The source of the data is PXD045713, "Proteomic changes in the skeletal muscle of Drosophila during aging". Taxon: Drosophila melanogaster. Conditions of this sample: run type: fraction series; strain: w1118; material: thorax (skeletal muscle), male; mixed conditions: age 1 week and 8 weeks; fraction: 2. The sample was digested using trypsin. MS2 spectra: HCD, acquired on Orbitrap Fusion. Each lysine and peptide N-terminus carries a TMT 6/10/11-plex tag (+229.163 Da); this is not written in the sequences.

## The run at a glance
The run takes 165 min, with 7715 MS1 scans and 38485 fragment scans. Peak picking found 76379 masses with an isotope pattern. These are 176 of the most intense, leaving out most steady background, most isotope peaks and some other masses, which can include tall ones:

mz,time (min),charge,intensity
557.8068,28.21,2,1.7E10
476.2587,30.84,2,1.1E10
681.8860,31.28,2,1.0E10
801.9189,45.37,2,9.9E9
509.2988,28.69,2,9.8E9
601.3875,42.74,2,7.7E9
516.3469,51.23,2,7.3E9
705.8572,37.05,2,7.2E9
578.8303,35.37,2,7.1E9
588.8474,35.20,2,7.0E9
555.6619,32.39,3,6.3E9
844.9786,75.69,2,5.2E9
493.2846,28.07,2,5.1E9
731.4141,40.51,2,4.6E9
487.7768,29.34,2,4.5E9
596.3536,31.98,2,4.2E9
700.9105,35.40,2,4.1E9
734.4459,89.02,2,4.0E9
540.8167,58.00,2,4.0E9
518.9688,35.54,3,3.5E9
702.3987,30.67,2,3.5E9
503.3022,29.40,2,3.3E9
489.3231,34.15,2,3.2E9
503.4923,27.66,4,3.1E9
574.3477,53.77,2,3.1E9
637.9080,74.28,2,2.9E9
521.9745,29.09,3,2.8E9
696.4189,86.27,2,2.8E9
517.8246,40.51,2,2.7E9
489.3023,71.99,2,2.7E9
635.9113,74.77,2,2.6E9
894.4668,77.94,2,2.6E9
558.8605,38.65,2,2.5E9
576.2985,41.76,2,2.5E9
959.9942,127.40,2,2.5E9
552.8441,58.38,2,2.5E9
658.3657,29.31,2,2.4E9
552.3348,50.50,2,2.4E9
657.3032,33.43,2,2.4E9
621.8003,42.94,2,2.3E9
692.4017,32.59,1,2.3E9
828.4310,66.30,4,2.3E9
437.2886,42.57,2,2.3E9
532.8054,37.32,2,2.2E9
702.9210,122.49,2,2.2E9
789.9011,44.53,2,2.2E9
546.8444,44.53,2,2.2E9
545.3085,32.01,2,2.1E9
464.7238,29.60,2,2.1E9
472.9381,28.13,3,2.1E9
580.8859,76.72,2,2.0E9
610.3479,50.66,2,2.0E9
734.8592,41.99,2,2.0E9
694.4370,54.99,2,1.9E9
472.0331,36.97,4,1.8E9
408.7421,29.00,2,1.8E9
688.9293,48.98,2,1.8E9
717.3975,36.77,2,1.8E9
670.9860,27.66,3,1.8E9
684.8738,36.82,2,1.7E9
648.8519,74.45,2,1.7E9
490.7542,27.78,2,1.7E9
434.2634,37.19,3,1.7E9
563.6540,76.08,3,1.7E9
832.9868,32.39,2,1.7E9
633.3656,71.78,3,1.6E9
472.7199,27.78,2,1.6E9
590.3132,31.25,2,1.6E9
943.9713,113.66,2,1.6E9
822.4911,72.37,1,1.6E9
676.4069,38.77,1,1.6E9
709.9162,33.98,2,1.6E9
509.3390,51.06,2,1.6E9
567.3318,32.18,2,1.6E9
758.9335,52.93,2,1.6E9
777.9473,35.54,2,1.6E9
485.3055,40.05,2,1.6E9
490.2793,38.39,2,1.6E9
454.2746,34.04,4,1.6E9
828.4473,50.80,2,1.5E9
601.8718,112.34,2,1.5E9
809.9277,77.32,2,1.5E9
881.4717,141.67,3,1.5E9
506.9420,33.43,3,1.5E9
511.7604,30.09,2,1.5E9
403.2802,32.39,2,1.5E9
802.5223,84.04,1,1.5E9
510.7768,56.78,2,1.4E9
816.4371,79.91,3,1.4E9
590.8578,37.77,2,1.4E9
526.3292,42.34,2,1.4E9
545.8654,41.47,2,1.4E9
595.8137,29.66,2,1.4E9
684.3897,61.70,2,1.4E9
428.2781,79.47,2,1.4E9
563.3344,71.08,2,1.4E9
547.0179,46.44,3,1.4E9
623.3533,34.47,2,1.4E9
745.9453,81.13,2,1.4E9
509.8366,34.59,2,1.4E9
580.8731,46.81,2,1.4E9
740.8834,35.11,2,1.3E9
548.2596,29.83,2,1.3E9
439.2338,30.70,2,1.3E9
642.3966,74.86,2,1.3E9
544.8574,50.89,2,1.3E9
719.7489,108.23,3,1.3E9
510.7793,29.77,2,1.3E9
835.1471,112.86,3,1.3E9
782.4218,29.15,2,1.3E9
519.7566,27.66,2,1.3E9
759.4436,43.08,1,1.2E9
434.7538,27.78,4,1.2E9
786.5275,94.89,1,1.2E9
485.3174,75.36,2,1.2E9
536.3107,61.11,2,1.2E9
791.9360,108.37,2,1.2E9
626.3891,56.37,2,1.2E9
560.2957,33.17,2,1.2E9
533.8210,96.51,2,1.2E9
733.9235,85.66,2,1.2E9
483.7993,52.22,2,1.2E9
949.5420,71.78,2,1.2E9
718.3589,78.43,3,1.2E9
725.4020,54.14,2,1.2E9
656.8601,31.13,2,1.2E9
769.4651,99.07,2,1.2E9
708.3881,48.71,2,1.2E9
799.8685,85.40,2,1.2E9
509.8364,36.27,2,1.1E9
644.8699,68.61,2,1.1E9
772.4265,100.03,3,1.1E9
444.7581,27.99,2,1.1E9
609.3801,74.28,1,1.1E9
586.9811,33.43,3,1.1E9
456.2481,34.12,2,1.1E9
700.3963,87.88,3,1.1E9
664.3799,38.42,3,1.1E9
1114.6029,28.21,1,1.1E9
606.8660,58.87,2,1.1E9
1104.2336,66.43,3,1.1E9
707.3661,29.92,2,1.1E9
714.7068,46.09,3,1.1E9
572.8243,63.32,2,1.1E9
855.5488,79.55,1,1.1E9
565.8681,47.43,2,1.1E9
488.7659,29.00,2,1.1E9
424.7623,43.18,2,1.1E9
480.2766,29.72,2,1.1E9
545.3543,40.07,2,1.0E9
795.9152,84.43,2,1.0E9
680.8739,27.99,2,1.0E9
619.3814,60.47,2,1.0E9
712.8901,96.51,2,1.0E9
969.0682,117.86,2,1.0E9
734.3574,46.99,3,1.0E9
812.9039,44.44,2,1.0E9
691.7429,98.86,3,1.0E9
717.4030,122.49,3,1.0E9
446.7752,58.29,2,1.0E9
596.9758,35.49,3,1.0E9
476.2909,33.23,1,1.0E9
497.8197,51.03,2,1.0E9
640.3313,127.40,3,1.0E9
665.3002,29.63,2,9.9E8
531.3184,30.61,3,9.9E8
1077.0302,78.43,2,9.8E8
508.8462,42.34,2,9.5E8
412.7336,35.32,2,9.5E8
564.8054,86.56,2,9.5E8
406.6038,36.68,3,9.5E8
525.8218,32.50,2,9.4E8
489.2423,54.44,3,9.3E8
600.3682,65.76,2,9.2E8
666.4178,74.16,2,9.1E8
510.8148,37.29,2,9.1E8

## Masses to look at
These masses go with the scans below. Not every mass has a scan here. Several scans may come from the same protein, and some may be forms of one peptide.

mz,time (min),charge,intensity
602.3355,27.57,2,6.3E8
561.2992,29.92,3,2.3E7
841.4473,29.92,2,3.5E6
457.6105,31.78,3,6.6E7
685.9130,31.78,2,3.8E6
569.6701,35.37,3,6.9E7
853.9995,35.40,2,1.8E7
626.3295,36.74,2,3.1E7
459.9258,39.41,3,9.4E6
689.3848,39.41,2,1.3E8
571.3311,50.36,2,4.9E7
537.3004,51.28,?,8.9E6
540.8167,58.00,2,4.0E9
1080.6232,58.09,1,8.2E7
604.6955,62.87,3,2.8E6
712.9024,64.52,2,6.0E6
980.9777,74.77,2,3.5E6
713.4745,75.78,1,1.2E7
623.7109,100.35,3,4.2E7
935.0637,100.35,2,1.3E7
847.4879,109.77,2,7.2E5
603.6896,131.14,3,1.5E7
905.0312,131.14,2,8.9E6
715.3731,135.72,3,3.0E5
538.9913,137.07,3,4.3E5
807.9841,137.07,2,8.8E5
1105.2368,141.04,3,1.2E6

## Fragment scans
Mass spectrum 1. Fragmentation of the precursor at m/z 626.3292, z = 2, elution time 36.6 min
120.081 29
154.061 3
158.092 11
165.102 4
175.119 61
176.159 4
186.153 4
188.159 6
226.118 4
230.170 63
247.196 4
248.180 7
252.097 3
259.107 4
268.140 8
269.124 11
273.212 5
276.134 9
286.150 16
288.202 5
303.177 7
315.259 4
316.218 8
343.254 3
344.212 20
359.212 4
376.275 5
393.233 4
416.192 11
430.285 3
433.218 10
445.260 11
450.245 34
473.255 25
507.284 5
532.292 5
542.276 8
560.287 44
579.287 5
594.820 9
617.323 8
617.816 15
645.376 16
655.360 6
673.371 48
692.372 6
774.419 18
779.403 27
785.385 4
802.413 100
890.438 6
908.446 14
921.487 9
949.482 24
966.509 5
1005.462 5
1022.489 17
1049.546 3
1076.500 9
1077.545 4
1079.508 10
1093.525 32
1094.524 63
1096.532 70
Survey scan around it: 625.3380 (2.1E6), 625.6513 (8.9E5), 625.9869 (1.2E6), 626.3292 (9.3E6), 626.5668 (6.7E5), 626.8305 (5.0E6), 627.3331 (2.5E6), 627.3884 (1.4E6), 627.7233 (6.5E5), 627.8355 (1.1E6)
Proposed peptide: NESLEFQR (99%)
Source protein: Cytoplasmic aconitate hydratase (Irp-1A, Q9NFX3)
Peak annotations: 802.413: b5; 230.170: cleaved tag; 175.119: y1; 673.371: b4; 560.287: b3; 450.245: y3; 120.081: Imm-F; 779.403: y6; 473.255: b2; 949.482: b6; 344.212: b1; 774.419: a5; 645.376: a4; 286.150: y2-17; 617.816: p-17^2; 908.446: y7; 158.092: y1-17; 445.260: a2; 433.218: y3-17; 276.134: int. FQ; 921.487: a6; 617.323: p-18^2; 542.276: b3-18; 316.218: a1; 303.177: y2; 692.372: y5; 890.438: y7-18; 655.360: b4-18; 579.287: y4; 532.292: a3; 1077.545: b7; 785.385: b5-17; 1049.546: a7

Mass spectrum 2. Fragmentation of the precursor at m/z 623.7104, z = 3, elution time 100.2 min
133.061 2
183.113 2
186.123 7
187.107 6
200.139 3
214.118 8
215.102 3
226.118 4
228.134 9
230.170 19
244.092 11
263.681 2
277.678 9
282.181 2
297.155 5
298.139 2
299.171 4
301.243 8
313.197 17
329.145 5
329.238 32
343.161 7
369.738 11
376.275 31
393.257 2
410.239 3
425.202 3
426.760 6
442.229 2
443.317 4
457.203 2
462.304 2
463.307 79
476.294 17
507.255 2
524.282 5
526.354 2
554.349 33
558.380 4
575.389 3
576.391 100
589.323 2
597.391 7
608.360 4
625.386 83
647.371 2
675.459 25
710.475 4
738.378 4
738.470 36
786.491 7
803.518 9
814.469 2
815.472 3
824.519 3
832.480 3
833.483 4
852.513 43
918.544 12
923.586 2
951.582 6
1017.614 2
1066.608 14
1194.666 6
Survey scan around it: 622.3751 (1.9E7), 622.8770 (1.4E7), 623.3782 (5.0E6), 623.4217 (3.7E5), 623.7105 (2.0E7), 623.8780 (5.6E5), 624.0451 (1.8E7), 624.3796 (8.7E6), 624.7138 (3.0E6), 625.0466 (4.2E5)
Proposed peptide: VPQALNVDQVLSK (99%)
Source protein: GH04232p (CT16527, Q9VPZ5)
Peak annotations: 576.391: y3; 625.386: b4; 463.307: y2; 852.513: b6; 738.470: b5; 554.349: b3; 329.238: b1; 376.275: y1; 675.459: y4; 230.170: cleaved tag; 1066.608: b8; 918.544: y6; 244.092: int. DQ; 228.134: int. LN; 803.518: y5; 301.243: a1; 214.118: int. NV; 186.123: int. NV-28; 597.391: a4; 786.491: y5-17; 343.161: int. VDQ; 187.107: int. VD-28; 951.582: b7; 1194.666: b9; 297.155: int. PQA; 329.145: int. NVD; 524.282: int. PQALN; 608.360: b4-17; 710.475: a5; 226.118: int. PQ; 299.171: int. ALN; 558.380: y3-18; 215.102: int. VD; 824.519: a6; 200.139: int. LN-28; 410.239: int. PQAL; 526.354: a3; 923.586: a7; 1017.614: y7; 393.257: y5-18^2; 442.229: int. LNVD; 457.203: int. NVDQ

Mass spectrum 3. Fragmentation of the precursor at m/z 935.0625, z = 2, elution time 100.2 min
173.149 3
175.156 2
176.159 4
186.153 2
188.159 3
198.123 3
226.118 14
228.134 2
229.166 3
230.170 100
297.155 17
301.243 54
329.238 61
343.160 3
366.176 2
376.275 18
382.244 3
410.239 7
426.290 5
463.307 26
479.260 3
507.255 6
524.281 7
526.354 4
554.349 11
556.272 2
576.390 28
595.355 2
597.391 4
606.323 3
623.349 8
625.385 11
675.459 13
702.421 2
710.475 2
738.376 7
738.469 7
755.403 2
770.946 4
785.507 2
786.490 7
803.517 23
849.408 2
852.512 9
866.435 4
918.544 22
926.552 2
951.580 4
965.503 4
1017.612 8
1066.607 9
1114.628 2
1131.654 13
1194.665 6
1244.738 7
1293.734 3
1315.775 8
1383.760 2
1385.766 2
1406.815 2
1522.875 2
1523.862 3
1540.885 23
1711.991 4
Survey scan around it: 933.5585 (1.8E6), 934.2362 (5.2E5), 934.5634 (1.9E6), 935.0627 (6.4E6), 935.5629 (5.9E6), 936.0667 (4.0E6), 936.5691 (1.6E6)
Same neutral mass as scan 2, in a different charge state and at about the same time. Recurring here: scan 2's b9, y1, y2, y3, y4, y5, y6 and y7.
Proposed peptide: VPQALNVDQVLSK (99%)
Source protein: GH04232p (CT16527, Q9VPZ5)
Peak annotations: 230.170: cleaved tag; 329.238: b1; 301.243: a1; 576.390: y3; 463.307: y2; 803.517: y5; 1540.885: y12; 918.544: y6; 376.275: y1; 297.155: int. PQA; 226.118: int. PQ; 1131.654: y8; 675.459: y4; 554.349: b3; 625.385: b4; 1066.607: b8; 852.512: b6; 1017.612: y7; 623.349: int. PQALNV; 1315.775: y10; 524.281: int. PQALN; 1244.738: y9; 738.469: b5; 410.239: int. PQAL; 786.490: y5-17; 1194.665: b9; 426.290: b2; 770.946: y12^2; 597.391: a4; 526.354: a3; 951.580: b7; 1293.734: b10; 1523.862: y12-17; 198.123: int. PQ-28; 343.160: int. VDQ; 785.507: y5-18; 1406.815: b11; 926.552: p-17^2; 710.475: a5; 228.134: int. LN; 1114.628: y8-17; 1522.875: y12-18

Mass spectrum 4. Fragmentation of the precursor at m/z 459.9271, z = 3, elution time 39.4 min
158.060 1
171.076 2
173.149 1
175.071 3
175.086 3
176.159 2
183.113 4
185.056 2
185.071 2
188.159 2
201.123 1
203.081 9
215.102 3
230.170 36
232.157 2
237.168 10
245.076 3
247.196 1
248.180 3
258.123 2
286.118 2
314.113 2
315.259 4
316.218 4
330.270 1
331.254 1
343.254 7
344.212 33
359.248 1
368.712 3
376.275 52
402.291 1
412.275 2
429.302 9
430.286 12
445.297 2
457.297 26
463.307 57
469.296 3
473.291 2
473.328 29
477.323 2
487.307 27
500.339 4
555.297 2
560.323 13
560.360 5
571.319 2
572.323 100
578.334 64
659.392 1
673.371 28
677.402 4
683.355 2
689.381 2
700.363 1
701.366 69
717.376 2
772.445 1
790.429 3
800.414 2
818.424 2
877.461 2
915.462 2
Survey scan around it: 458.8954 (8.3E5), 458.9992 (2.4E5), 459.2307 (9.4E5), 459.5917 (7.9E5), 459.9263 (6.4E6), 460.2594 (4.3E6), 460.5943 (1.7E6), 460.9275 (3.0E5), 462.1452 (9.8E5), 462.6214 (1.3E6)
Proposed peptide: NLDEVDSK (99%)
Source protein: Leucine carboxyl methyltransferase 1 (BG:DS09217.4, M9NF32)
Peak annotations: 572.323: b3; 701.366: b4; 578.334: y3; 463.307: y2; 376.275: y1; 230.170: cleaved tag; 344.212: b1; 673.371: a4; 457.297: b2; 560.323: y3-18; 429.302: a2; 677.402: y4; 316.218: a1; 245.076: int. DE; 215.102: int. VD; 555.297: b3-17; 445.297: y2-18; 689.381: p^2; 915.462: b6; 683.355: b4-18; 232.157: y2^2; 659.392: y4-18; 359.248: y1-17

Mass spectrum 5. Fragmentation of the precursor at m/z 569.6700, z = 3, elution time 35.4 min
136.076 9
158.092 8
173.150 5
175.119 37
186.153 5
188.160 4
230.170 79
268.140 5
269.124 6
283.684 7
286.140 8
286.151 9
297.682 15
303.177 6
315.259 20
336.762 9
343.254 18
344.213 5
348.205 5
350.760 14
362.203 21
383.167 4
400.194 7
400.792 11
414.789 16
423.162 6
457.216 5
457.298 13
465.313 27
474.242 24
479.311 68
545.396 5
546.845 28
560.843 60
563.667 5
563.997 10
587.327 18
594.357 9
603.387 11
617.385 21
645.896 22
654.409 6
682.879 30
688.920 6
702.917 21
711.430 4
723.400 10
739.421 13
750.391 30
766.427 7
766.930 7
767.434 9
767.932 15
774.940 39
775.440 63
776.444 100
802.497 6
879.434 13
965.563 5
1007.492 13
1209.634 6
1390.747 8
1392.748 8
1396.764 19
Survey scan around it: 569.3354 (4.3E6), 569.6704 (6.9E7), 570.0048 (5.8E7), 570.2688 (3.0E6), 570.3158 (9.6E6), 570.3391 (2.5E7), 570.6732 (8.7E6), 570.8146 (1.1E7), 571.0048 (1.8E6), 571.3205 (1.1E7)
Proposed peptide: IKQEYIGNQR (99%)
Source protein: Esterase-6 (Est-6, P08171)
Peak annotations: 230.170: cleaved tag; 479.311: b4^2; 560.843: b5^2; 175.119: y1; 750.391: y6; 682.879: y9^2; 474.242: y4; 645.896: b7^2; 617.385: b6^2; 702.917: b8^2; 315.259: a1; 587.327: y5; 343.254: b1; 414.789: b3^2; 350.760: b2^2; 879.434: y7; 1007.492: y8; 563.997: p-17^3; 136.076: Imm-Y; 286.151: y2-17; 158.092: y1-17; 400.194: y3-17; 303.177: y2; 457.216: y4-17; 563.667: p-18^3

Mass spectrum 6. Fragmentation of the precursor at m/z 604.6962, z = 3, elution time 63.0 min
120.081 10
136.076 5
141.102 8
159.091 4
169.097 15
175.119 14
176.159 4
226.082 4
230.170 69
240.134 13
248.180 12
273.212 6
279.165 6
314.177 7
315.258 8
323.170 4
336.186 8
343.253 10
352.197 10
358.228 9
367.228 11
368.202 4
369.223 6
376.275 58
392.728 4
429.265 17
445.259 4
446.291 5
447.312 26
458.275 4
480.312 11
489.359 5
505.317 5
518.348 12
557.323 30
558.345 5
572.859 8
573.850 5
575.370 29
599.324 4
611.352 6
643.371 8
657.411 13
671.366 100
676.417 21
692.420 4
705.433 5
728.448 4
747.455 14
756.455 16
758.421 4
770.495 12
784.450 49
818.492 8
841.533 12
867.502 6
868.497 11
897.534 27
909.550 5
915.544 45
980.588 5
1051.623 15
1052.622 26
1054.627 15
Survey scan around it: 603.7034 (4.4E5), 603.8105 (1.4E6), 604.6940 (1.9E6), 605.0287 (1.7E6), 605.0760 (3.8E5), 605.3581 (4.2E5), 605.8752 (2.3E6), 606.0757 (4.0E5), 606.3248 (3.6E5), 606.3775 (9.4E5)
Proposed peptide: GAAQNIIPAATGAAK (99%)
Source protein: Glyceraldehyde-3-phosphate dehydrogenase 1 (Gapdh1, P07486)
Peak annotations: 671.366: b5; 230.170: cleaved tag; 376.275: y1; 784.450: b6; 915.544: y8; 557.323: b4; 575.370: y4; 897.534: b7; 447.312: y2; 676.417: y5; 429.265: b3; 756.455: a6; 169.097: int. PA; 747.455: y6; 240.134: int. PAA; 518.348: y3; 358.228: b2; 643.371: a5; 818.492: y7; 141.102: int. PA-28; 558.345: y4-17; 458.275: y8^2

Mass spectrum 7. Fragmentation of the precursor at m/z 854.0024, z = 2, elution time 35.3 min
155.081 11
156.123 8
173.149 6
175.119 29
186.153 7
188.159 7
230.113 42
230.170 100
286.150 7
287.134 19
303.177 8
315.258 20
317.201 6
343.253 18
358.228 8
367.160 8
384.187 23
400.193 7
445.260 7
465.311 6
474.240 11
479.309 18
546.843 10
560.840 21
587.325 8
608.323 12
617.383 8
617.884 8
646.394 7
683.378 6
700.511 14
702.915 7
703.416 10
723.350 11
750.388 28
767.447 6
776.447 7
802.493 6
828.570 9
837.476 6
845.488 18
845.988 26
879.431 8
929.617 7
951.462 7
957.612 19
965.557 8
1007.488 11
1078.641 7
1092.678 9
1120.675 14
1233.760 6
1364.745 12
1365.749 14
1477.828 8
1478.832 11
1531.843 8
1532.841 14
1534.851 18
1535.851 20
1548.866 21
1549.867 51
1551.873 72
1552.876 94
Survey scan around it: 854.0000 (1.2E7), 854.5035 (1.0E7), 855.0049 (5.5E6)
Same neutral mass as scan 5, in a different charge state and at about the same time. Recurring here: that scan's b8^2, y1, y2, y4, y5, y6, y7 and y8.
Proposed peptide: IKQEYIGNQR (99%)
Source protein: Esterase-6 (Est-6, P08171)
Peak annotations: 230.170: cleaved tag; 175.119: y1; 750.388: y6; 845.988: p-17^2 13C; 560.840: b5^2; 315.258: a1; 957.612: b4; 845.488: p-17^2; 343.253: b1; 1120.675: b5; 1365.749: y9 13C; 700.511: b2; 1364.745: y9; 474.240: y4; 1007.488: y8; 703.416: b8^2 13C; 1092.678: a5; 828.570: b3; 587.325: y5; 879.431: y7; 303.177: y2; 617.884: b6^2 13C; 617.383: b6^2; 702.915: b8^2; 400.193: y3-17; 929.617: a4; 286.150: y2-17; 1233.760: b6

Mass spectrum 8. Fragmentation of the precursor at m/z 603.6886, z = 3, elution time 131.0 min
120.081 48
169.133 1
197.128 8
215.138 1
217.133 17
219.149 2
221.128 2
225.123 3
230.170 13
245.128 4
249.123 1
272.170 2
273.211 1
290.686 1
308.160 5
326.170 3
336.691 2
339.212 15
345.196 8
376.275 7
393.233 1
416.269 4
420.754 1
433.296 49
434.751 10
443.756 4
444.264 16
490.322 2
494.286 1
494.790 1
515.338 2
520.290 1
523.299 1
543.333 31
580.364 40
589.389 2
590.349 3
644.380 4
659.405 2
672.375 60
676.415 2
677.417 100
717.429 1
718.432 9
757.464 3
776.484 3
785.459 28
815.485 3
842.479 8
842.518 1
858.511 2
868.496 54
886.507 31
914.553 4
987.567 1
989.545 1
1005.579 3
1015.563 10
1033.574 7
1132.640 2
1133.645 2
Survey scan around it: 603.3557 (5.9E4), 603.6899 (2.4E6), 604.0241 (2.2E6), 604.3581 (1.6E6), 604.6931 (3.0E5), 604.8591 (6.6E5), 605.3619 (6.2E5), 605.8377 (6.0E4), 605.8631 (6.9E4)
Proposed peptide: DVVELTFVPFGK (99%)
Source protein: GILT-like protein 1 (GILT1, Q95RA9)
Peak annotations: 677.417: y4; 672.375: b4; 868.496: b6-18; 433.296: y2; 120.081: Imm-F; 580.364: y3; 886.507: b6; 543.333: b3; 785.459: b5; 217.133: int. PF-28; 444.264: b2; 339.212: y4^2; 230.170: cleaved tag; 1015.563: b7-18; 345.196: b1; 197.128: int. VP; 376.275: y1; 1033.574: b7; 644.380: a4; 416.269: a2; 245.128: int. PF; 1005.579: a7; 776.484: y5; 757.464: a5; 858.511: a6; 515.338: a3; 221.128: int. TF-28; 1133.645: b8 13C; 659.405: y4-18; 1132.640: b8; 249.123: int. TF; 169.133: int. VP-28; 290.686: y3^2; 215.138: int. LT

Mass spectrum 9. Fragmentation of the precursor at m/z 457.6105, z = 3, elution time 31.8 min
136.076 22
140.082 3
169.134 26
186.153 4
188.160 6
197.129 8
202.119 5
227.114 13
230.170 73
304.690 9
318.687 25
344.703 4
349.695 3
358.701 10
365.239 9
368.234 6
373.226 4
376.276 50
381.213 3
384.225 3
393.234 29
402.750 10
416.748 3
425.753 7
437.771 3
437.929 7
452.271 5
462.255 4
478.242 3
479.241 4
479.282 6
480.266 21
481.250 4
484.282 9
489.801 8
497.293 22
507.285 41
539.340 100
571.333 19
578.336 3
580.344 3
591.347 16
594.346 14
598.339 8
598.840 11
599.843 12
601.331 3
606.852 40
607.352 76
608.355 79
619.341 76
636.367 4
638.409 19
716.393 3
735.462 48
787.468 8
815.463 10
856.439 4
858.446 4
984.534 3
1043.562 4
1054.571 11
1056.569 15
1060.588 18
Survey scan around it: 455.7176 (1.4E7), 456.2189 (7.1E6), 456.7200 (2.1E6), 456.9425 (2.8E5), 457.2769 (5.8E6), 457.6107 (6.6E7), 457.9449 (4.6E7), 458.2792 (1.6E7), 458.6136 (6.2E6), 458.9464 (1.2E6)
Proposed peptide: YSRPVYK (99%)
Source protein: GH04232p (CT16527, Q9VPZ5)
Peak annotations: 539.340: y2; 619.341: b3-17; 230.170: cleaved tag; 376.276: y1; 735.462: y4; 393.234: b1; 169.134: int. PV-28; 318.687: b3^2; 136.076: Imm-Y; 480.266: b2; 638.409: y3; 815.463: b5-17; 358.701: b4-17^2; 365.239: a1; 197.129: int. PV; 489.801: y6^2; 368.234: y4^2; 452.271: a2; 636.367: b3; 462.255: b2-18; 416.748: b5^2; 437.771: y5-17^2; 716.393: b4-17

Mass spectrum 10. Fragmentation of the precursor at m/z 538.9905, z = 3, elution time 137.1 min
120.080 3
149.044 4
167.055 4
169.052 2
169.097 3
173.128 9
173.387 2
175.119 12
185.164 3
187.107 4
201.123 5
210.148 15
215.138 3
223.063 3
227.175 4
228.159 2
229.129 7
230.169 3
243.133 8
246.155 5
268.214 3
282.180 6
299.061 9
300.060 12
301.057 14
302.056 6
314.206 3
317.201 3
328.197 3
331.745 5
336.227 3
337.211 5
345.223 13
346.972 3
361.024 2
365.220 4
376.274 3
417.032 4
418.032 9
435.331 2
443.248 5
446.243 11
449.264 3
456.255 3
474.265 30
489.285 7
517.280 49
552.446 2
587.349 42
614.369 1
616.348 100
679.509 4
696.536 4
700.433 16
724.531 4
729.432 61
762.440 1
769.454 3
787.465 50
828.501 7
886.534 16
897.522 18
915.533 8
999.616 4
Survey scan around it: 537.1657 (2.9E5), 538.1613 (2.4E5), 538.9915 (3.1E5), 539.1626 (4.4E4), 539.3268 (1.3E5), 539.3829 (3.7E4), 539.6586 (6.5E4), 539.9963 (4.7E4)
Proposed peptide: SEAVLVSLLEVAR (99%)
Source protein: GH04007p (Dmel\CG8818, Q7K2X0)
Peak annotations: 616.348: b4; 729.432: b5; 787.465: y7; 517.280: b3; 587.349: y5; 474.265: y4; 897.522: b7-18; 700.433: y6; 886.534: y8; 345.223: y3; 175.119: y1; 446.243: b2; 173.128: int. SL-28; 915.533: b7; 243.133: int. LE; 828.501: b6; 229.129: y2-17; 489.285: a3; 246.155: y2; 201.123: int. SL; 443.248: int. SLLE; 227.175: int. LL; 187.107: int. VS; 999.616: y9; 169.097: int. VS-18; 456.255: y4-18; 230.169: cleaved tag; 328.197: y3-17; 769.454: y7-18; 314.206: int. SLL; 317.201: b1; 215.138: int. LE-28

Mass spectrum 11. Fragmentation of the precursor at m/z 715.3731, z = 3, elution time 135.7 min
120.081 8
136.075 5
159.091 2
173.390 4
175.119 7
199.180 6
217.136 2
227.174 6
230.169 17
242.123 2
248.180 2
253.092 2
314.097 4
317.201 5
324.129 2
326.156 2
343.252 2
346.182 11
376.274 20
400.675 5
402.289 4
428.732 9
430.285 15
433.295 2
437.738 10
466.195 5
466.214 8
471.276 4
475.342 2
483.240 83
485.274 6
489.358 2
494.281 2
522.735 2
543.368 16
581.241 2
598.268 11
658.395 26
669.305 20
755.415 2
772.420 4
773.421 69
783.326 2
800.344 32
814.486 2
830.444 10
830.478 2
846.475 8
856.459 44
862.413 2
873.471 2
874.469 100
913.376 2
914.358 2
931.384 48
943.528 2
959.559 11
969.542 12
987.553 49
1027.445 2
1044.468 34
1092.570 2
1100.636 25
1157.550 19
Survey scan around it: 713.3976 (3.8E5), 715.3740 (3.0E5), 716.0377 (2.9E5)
Proposed peptide: SLLDDTILIMMADHGNR (99%)
Source protein: SD01790p (CG6236, Q95TI3)
Peak annotations: 874.469: b6; 483.240: y4; 773.421: b5; 987.553: b7; 931.384: y8; 856.459: b6-18; 1044.468: y9; 800.344: y7; 658.395: b4; 1100.636: b8; 669.305: y6; 1157.550: y10; 230.169: cleaved tag; 543.368: b3; 430.285: b2; 969.542: b7-18; 598.268: y5; 959.559: a7; 346.182: y3; 846.475: a6; 466.214: y4-17; 175.119: y1; 227.174: int. LL; 199.180: int. LL-28; 400.675: y7^2; 317.201: b1; 466.195: y8^2; 402.289: a2; 581.241: y5-17; 242.123: y4^2; 324.129: int. ADH; 914.358: y8-17; 913.376: y8-18; 1027.445: y9-17; 522.735: y9^2; 253.092: int. DH; 755.415: b5-18

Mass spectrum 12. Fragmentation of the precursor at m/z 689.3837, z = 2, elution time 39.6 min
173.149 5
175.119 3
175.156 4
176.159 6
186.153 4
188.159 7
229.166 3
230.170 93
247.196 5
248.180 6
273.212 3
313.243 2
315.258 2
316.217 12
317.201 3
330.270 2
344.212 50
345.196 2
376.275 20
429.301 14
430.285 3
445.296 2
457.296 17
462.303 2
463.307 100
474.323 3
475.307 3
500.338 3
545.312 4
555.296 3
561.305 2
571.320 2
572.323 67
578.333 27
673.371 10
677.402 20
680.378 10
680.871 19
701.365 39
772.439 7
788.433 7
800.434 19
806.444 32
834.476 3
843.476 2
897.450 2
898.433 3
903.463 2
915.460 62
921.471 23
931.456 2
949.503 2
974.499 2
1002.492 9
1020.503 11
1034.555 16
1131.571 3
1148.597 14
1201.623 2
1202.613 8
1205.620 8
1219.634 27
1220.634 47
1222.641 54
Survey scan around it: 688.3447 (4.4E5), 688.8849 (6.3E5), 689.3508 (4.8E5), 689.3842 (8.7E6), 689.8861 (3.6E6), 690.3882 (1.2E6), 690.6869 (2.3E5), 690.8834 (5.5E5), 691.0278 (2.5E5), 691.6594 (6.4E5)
Same neutral mass as scan 4, in a different charge state and at about the same time. Recurring here: scan 4's b2, b3, b4, b6, y1, y2, y3 and y4.
Proposed peptide: NLDEVDSK (99%)
Source protein: Leucine carboxyl methyltransferase 1 (BG:DS09217.4, M9NF32)
Peak annotations: 463.307: y2; 230.170: cleaved tag; 572.323: b3; 915.460: b6; 344.212: b1; 701.365: b4; 806.444: y5; 578.333: y3; 921.471: y6; 376.275: y1; 677.402: y4; 800.434: b5; 680.871: p-17^2; 457.296: b2; 1034.555: y7; 429.301: a2; 316.217: a1; 680.378: p-18^2; 673.371: a4; 1002.492: b7; 772.439: a5; 788.433: y5-18; 898.433: b6-17; 555.296: b3-17; 974.499: a7; 561.305: y3-17; 903.463: y6-18; 897.450: b6-18; 445.296: y2-18

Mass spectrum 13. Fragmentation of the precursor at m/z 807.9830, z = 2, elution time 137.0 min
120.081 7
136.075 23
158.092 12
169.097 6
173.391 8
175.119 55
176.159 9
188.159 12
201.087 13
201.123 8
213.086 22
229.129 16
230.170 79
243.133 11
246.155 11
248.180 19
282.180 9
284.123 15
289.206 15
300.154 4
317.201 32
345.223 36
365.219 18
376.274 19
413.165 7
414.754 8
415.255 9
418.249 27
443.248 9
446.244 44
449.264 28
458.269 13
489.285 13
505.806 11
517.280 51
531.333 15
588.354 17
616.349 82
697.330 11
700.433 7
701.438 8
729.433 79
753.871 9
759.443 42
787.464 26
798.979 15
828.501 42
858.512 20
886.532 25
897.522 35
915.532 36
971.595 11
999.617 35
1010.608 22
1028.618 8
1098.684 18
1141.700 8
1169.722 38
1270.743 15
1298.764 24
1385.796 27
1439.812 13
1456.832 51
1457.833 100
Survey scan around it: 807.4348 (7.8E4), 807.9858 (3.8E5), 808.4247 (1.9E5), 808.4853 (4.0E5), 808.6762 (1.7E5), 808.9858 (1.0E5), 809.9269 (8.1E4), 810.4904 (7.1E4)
Same neutral mass as scan 10, in a different charge state and at about the same time. Recurring here: that scan's b7, y1, y2, y3, y6, y7, y8 and y9.
Proposed peptide: SEAVLVSLLEVAR (99%)
Source protein: GH04007p (Dmel\CG8818, Q7K2X0)
Peak annotations: 616.349: b4; 729.433: b5; 230.170: cleaved tag; 175.119: y1; 517.280: b3; 446.244: b2; 828.501: b6; 1169.722: y11; 345.223: y3; 915.532: b7; 897.522: b7-18; 999.617: y9; 317.201: b1; 418.249: a2; 787.464: y7; 886.532: y8; 1298.764: y12; 1010.608: b8-18; 1098.684: y10; 588.354: a4; 229.129: y2-17; 798.979: p-18^2; 1270.743: b10; 289.206: a1; 489.285: a3; 201.087: int. EA; 158.092: y1-17; 246.155: y2; 243.133: int. LE; 443.248: int. SLLE; 1141.700: b9; 701.438: a5; 1028.618: b8; 201.123: int. SL; 700.433: y6; 300.154: int. EAV

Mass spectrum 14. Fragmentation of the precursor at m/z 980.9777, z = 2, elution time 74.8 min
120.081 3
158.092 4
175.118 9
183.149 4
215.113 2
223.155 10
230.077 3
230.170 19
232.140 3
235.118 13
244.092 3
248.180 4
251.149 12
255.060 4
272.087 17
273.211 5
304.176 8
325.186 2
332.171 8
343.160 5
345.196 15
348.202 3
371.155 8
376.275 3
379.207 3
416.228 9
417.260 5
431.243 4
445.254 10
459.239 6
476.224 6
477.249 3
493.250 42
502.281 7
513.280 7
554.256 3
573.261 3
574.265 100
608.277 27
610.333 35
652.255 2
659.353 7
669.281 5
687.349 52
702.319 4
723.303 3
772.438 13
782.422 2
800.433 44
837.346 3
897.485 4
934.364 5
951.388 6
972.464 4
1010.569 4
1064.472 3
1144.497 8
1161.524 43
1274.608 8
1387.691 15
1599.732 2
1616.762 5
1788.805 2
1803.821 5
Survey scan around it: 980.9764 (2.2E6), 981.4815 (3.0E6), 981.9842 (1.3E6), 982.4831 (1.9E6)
Proposed peptide: DNDLLPINNDDNFGR (99%)
Source protein: LD29223p (par-6, O97111)
Peak annotations: 574.265: b3; 687.349: b4; 800.433: b5; 1161.524: y10; 493.250: y4; 608.277: y5; 230.170: cleaved tag; 1387.691: y12; 345.196: b1; 772.438: a5; 175.118: y1; 1274.608: y11; 1144.497: y10-17; 659.353: a4; 476.224: y4-17; 459.239: b2; 951.388: y8; 1616.762: y14; 343.160: int. NDL; 934.364: y8-17; 669.281: int. PINNDD; 158.092: y1-17; 972.464: p-17^2; 431.243: a2; 1010.569: b7; 897.485: b6; 1064.472: y9; 379.207: y3; 554.256: int. PINND; 837.346: y7; 230.077: int. ND; 120.081: Imm-F; 723.303: y6; 232.140: y2; 325.186: int. PIN; 215.113: y2-17; 1599.732: y14-17; 782.422: b5-18

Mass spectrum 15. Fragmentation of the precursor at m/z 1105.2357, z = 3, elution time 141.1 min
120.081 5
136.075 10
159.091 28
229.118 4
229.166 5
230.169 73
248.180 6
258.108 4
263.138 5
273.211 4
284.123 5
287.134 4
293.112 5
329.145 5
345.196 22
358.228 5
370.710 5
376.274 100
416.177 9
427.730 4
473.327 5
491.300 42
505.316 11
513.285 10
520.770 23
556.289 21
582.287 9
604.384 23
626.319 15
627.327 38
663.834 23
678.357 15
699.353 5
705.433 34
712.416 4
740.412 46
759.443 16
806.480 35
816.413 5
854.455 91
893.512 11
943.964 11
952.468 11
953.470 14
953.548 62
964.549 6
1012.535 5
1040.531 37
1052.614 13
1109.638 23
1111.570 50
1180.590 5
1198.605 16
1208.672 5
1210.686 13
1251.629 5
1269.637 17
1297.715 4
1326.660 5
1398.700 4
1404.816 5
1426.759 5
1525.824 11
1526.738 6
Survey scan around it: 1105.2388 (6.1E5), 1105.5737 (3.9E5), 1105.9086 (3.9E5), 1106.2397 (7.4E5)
Proposed peptide: DPANINWASAGAEYVVESTGVFTTIDK (99%)
Source protein: Glyceraldehyde-3-phosphate dehydrogenase 1 (Gapdh1, P07486)
Peak annotations: 376.274: y1; 854.455: b6; 230.169: cleaved tag; 953.548: y6; 1111.570: b8; 740.412: b5; 491.300: y2; 627.327: b4; 1040.531: b7; 806.480: y5; 705.433: y4; 159.091: Imm-W; 1109.638: y8; 604.384: y3; 345.196: b1; 1269.637: b10; 1198.605: b9; 1052.614: y7; 1210.686: y9; 1525.824: y12; 513.285: b3; 136.075: Imm-Y; 1526.738: b13; 1426.759: y11; 1326.660: b11; 293.112: int. EY; 263.138: int. YV; 329.145: int. AGAE; 1180.590: b9-18; 1012.535: a7; 120.081: Imm-F; 1251.629: b10-18; 287.134: int. ASAG; 229.118: int. VE; 258.108: int. GAE; 1297.715: y10; 712.416: a5

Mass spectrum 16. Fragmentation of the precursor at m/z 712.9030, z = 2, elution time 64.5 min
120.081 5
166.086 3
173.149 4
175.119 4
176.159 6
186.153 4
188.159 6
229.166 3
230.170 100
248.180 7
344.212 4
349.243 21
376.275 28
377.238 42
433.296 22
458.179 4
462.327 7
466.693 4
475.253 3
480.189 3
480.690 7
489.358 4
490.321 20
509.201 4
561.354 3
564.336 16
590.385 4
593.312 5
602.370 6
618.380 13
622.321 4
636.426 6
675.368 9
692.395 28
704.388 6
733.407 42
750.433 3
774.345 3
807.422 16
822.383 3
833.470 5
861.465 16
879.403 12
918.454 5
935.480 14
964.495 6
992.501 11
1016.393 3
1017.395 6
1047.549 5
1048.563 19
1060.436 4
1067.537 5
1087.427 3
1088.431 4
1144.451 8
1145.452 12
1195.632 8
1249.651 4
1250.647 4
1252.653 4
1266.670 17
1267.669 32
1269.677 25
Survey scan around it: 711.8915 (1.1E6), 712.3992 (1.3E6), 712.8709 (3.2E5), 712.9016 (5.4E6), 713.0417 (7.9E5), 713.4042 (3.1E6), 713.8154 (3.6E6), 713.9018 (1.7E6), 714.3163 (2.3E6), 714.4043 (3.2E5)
Proposed peptide: FLQDQMGK (99%)
Source protein: Nuclear pore complex protein Nup50 (Nup50, Q7K0D8)
Peak annotations: 230.170: cleaved tag; 733.407: b4; 377.238: b1; 376.275: y1; 692.395: y4; 433.296: y2; 349.243: a1; 490.321: b2; 1048.563: y7; 807.422: y5; 564.336: y3; 861.465: b5; 935.480: y6; 618.380: b3; 992.501: b6; 675.368: y4-17; 462.327: a2; 704.388: p-17^2; 918.454: y6-17; 120.081: Imm-F; 833.470: a5; 590.385: a3

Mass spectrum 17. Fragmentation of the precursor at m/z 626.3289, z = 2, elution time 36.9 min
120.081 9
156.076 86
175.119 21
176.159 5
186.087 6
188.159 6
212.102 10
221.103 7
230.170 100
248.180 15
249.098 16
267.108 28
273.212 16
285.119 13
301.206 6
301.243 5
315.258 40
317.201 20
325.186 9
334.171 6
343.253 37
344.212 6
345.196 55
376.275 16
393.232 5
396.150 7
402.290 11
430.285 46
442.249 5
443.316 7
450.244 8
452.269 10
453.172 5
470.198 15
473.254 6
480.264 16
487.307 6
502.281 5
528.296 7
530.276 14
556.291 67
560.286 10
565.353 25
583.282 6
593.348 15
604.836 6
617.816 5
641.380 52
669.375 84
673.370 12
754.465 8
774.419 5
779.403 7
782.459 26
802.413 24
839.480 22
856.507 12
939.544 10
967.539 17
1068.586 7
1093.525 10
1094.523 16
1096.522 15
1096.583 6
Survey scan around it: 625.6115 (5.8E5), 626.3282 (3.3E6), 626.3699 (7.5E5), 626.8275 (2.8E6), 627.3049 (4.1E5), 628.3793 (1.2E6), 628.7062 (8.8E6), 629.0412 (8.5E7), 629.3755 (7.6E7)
The same precursor as scan 1 and at about the same time. Recurring here: scan 1's b1, b2, b3, b4, b5, y1, y3 and y6.
Proposed peptide: NESLEFQR (90%)
Source protein: Cytoplasmic aconitate hydratase (Irp-1A, Q9NFX3)
Peak annotations: 230.170: cleaved tag; 802.413: b5; 175.119: y1; 673.370: b4; 560.286: b3; 120.081: Imm-F; 450.244: y3; 779.403: y6; 344.212: b1; 473.254: b2; 617.816: p-17^2; 774.419: a5

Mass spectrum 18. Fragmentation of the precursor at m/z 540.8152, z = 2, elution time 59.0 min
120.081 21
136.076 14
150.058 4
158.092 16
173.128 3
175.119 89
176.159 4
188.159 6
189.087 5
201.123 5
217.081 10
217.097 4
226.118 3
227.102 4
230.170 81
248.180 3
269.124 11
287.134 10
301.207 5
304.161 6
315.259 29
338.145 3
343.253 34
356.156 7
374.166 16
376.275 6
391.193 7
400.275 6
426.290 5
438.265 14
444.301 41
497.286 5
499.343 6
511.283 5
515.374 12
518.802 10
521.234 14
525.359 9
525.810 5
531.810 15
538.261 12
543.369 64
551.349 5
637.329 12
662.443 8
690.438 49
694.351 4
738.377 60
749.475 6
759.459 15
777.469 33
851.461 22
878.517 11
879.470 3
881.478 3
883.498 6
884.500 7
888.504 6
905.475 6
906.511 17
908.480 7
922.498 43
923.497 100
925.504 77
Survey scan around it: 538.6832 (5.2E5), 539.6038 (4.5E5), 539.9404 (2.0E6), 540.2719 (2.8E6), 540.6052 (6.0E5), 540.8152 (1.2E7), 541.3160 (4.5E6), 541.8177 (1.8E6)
Proposed peptide: ITVFSER (99%)
Source protein: Glyceraldehyde-3-phosphate dehydrogenase 1 (Gapdh1, P07486) (or a close relative)
Peak annotations: 175.119: y1; 230.170: cleaved tag; 543.369: b3; 738.377: y6; 690.438: b4; 444.301: b2; 343.253: b1; 777.469: b5; 315.259: a1; 120.081: Imm-F; 906.511: b6; 158.092: y1-17; 374.166: y3-17; 531.810: p-18^2; 759.459: b5-18; 521.234: y4-17; 637.329: y5; 515.374: a3; 538.261: y4; 878.517: a6; 217.081: int. SE; 287.134: y2-17; 525.359: b3-18; 662.443: a4; 391.193: y3; 888.504: b6-18; 749.475: a5; 304.161: y2; 201.123: int. TV; 426.290: b2-18; 189.087: int. SE-28; 173.128: int. TV-28

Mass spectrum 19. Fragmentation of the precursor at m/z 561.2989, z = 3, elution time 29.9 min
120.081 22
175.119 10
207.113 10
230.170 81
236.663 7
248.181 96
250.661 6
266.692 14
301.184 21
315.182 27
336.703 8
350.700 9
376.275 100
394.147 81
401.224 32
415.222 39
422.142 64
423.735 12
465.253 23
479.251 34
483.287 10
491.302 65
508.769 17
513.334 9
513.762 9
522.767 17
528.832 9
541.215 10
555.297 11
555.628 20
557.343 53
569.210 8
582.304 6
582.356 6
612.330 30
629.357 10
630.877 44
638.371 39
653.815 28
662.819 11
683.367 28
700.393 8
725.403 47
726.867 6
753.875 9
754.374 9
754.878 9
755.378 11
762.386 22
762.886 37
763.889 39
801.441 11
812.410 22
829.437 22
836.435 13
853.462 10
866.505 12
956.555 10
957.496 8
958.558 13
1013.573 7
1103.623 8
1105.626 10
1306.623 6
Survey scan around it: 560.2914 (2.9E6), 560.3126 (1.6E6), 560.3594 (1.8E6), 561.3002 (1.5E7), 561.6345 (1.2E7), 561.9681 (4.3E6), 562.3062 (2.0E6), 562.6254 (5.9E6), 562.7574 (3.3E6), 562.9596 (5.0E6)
Proposed peptide: RNEAEQSFDK (99%)
Source protein: LD29223p (par-6, O97111)
Peak annotations: 376.275: y1; 230.170: cleaved tag; 491.302: y2; 725.403: y4; 638.371: y3; 415.222: b5^2; 479.251: b6^2; 612.330: b3-17; 653.815: b9^2; 683.367: b4-17; 315.182: b3^2; 812.410: b5-17; 829.437: b5; 120.081: Imm-F; 555.628: p-17^3; 522.767: b7^2; 836.435: y5-17; 801.441: a5; 555.297: p-18^3; 853.462: y5; 483.287: b2-17; 629.357: b3; 350.700: b4^2; 513.762: b7-18^2; 957.496: b6; 700.393: b4; 250.661: b2^2; 1306.623: b9

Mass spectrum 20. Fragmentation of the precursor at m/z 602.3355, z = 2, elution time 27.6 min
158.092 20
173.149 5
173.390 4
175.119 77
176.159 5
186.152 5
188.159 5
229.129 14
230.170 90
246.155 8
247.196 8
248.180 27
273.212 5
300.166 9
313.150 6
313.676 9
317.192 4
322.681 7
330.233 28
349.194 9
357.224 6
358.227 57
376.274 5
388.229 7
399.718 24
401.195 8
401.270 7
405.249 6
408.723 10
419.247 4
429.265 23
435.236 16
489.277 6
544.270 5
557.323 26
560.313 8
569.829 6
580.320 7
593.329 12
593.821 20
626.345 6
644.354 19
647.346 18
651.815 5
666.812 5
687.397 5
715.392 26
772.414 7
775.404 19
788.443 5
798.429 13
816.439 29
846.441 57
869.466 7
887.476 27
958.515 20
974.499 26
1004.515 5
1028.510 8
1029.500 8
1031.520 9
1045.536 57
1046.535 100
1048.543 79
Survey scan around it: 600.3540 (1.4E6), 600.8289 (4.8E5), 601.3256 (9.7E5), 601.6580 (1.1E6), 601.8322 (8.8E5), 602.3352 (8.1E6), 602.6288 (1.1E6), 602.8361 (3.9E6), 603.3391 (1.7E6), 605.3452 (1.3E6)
Proposed peptide: QAQSATAAAR (99%)
Source protein: Endoplasmic reticulum transmembrane protein (Dmel\CG13887, Q9W0M4)
Peak annotations: 230.170: cleaved tag; 175.119: y1; 358.227: b1; 846.441: y9; 816.439: b6; 330.233: a1; 887.476: b7; 557.323: b3; 715.392: b5; 429.265: b2; 958.515: b8; 158.092: y1-17; 593.821: p-17^2; 644.354: b4; 775.404: y8; 647.346: y7; 229.129: y2-17; 798.429: b6-18; 593.329: p-18^2; 300.166: y3-17; 560.313: y6; 246.155: y2; 388.229: y4; 401.270: a2; 869.466: b7-18; 626.345: b4-18; 489.277: y5; 788.443: a6; 687.397: a5; 317.192: y3

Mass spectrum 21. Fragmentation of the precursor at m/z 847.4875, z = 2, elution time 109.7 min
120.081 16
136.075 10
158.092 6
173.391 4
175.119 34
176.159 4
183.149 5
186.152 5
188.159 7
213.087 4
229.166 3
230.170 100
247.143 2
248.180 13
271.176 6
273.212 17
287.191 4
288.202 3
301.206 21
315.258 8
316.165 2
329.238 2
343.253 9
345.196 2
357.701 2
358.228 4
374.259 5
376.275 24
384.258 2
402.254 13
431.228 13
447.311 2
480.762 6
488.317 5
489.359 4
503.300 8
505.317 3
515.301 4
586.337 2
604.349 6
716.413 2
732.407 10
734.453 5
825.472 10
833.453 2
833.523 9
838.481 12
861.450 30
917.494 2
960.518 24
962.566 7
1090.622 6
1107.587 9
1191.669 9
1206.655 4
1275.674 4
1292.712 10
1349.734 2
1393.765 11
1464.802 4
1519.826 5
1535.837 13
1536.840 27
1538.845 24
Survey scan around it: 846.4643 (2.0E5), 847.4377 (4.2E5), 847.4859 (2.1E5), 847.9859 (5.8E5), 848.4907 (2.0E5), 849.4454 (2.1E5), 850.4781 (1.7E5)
Proposed peptide: ATTTQEVFVSLLR (99%)
Source protein: PP2C-like domain-containing protein CG9801 (CG9801, Q0KIA2)
Peak annotations: 230.170: cleaved tag; 175.119: y1; 861.450: b6; 960.518: b7; 301.206: b1; 273.212: a1; 120.081: Imm-F; 402.254: b2; 838.481: p-18^2; 1393.765: y12; 1292.712: y11; 732.407: b5; 833.523: y7; 1191.669: y10; 1107.587: b8; 503.300: b3; 962.566: y8; 1090.622: y9; 271.176: y2-17; 604.349: b4; 158.092: y1-17; 734.453: y6; 488.317: y4; 374.259: a2; 1275.674: b10-18; 1206.655: b9; 288.202: y2; 586.337: b4-18; 247.143: int. VF; 384.258: y3-17; 833.453: a6

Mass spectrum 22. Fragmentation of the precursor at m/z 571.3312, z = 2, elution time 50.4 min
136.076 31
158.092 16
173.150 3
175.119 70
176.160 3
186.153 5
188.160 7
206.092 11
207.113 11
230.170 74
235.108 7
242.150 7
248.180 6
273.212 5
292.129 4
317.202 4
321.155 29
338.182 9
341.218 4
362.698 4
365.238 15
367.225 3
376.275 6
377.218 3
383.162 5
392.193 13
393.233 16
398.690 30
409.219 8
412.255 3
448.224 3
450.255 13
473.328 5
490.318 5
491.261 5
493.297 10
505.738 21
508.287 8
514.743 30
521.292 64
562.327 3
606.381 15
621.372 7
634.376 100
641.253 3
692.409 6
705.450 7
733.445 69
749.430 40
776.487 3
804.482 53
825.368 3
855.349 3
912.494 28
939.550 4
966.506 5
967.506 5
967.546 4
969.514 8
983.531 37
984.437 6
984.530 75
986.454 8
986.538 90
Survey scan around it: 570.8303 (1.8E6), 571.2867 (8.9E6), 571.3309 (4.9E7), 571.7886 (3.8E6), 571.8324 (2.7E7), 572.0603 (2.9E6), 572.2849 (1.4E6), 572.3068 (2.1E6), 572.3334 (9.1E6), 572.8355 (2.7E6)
Proposed peptide: YGAIVAYR (99%)
Source protein: Elongation factor Ts, mitochondrial (mEFTs, Q9VJC7)
Peak annotations: 634.376: b4; 230.170: cleaved tag; 175.119: y1; 733.445: b5; 521.292: b3; 804.482: b6; 749.430: y7; 136.076: Imm-Y; 321.155: y2-17; 393.233: b1; 158.092: y1-17; 365.238: a1; 606.381: a4; 450.255: b2; 392.193: y3-17; 207.113: int. AY-28; 493.297: a3; 338.182: y2; 508.287: y4; 409.219: y3; 621.372: y5; 705.450: a5; 242.150: int. GAI; 235.108: int. AY; 692.409: y6; 491.261: y4-17; 341.218: int. GAIV; 939.550: a7; 967.546: b7; 776.487: a6; 562.327: p-18^2

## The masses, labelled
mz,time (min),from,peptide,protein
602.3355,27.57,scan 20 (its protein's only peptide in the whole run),QAQSATAAAR,Endoplasmic reticulum transmembrane protein (Q9W0M4) (rests on one peptide)
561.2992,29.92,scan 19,RNEAEQSFDK,par-6
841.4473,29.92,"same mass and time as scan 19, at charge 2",RNEAEQSFDK,par-6
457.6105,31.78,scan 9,YSRPVYK,GH04232p (Q9VPZ5)
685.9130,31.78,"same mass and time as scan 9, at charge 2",YSRPVYK,GH04232p (Q9VPZ5)
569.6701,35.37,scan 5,IKQEYIGNQR,Est-6
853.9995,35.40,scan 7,IKQEYIGNQR,Est-6
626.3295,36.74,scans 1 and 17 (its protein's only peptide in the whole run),NESLEFQR,Irp-1A (rests on one peptide)
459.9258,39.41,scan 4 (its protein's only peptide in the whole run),NLDEVDSK,Leucine carboxyl methyltransferase 1 (M9NF32) (rests on one peptide)
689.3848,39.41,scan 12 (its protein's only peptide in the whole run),NLDEVDSK,Leucine carboxyl methyltransferase 1 (M9NF32) (rests on one peptide)
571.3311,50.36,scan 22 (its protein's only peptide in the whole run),YGAIVAYR,mEFTs (rests on one peptide)
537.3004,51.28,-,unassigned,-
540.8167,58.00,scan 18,ITVFSER,Gapdh1 (or a close relative)
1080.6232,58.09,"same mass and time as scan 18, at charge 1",ITVFSER,Gapdh1 (or a close relative)
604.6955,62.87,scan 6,GAAQNIIPAATGAAK,Gapdh1
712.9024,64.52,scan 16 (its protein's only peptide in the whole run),FLQDQMGK,Nup50 (rests on one peptide)
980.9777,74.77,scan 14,DNDLLPINNDDNFGR,par-6
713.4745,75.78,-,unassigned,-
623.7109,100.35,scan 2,VPQALNVDQVLSK,GH04232p (Q9VPZ5)
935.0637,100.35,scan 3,VPQALNVDQVLSK,GH04232p (Q9VPZ5)
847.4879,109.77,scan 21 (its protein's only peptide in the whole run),ATTTQEVFVSLLR,CG9801 (rests on one peptide)
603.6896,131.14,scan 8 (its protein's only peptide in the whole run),DVVELTFVPFGK,GILT1 (rests on one peptide)
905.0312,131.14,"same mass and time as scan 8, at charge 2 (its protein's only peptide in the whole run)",DVVELTFVPFGK,GILT1 (rests on one peptide)
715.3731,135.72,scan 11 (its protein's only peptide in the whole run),SLLDDTILIMMADHGNR,SD01790p (Q95TI3) (rests on one peptide)
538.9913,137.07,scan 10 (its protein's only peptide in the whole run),SEAVLVSLLEVAR,GH04007p (Q7K2X0) (rests on one peptide)
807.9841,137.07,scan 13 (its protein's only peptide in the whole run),SEAVLVSLLEVAR,GH04007p (Q7K2X0) (rests on one peptide)
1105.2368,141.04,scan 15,DPANINWASAGAEYVVESTGVFTTIDK,Gapdh1

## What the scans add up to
- Scans 2, 3 and 9: 2 peptides of GH04232p (CT16527, Q9VPZ5). These scans cover residues 91-97 and 443-455 of its 665 residues.
- Scans 6, 15 and 18: 3 peptides of Glyceraldehyde-3-phosphate dehydrogenase 1 (Gapdh1, P07486). These scans cover residues 71-104 and 198-212 of its 332 residues. 1 of the peptides could also come from a close relative.
- Scans 14 and 19: 2 peptides of LD29223p (par-6, O97111). These scans cover residues 37-46 and 71-85 of its 351 residues.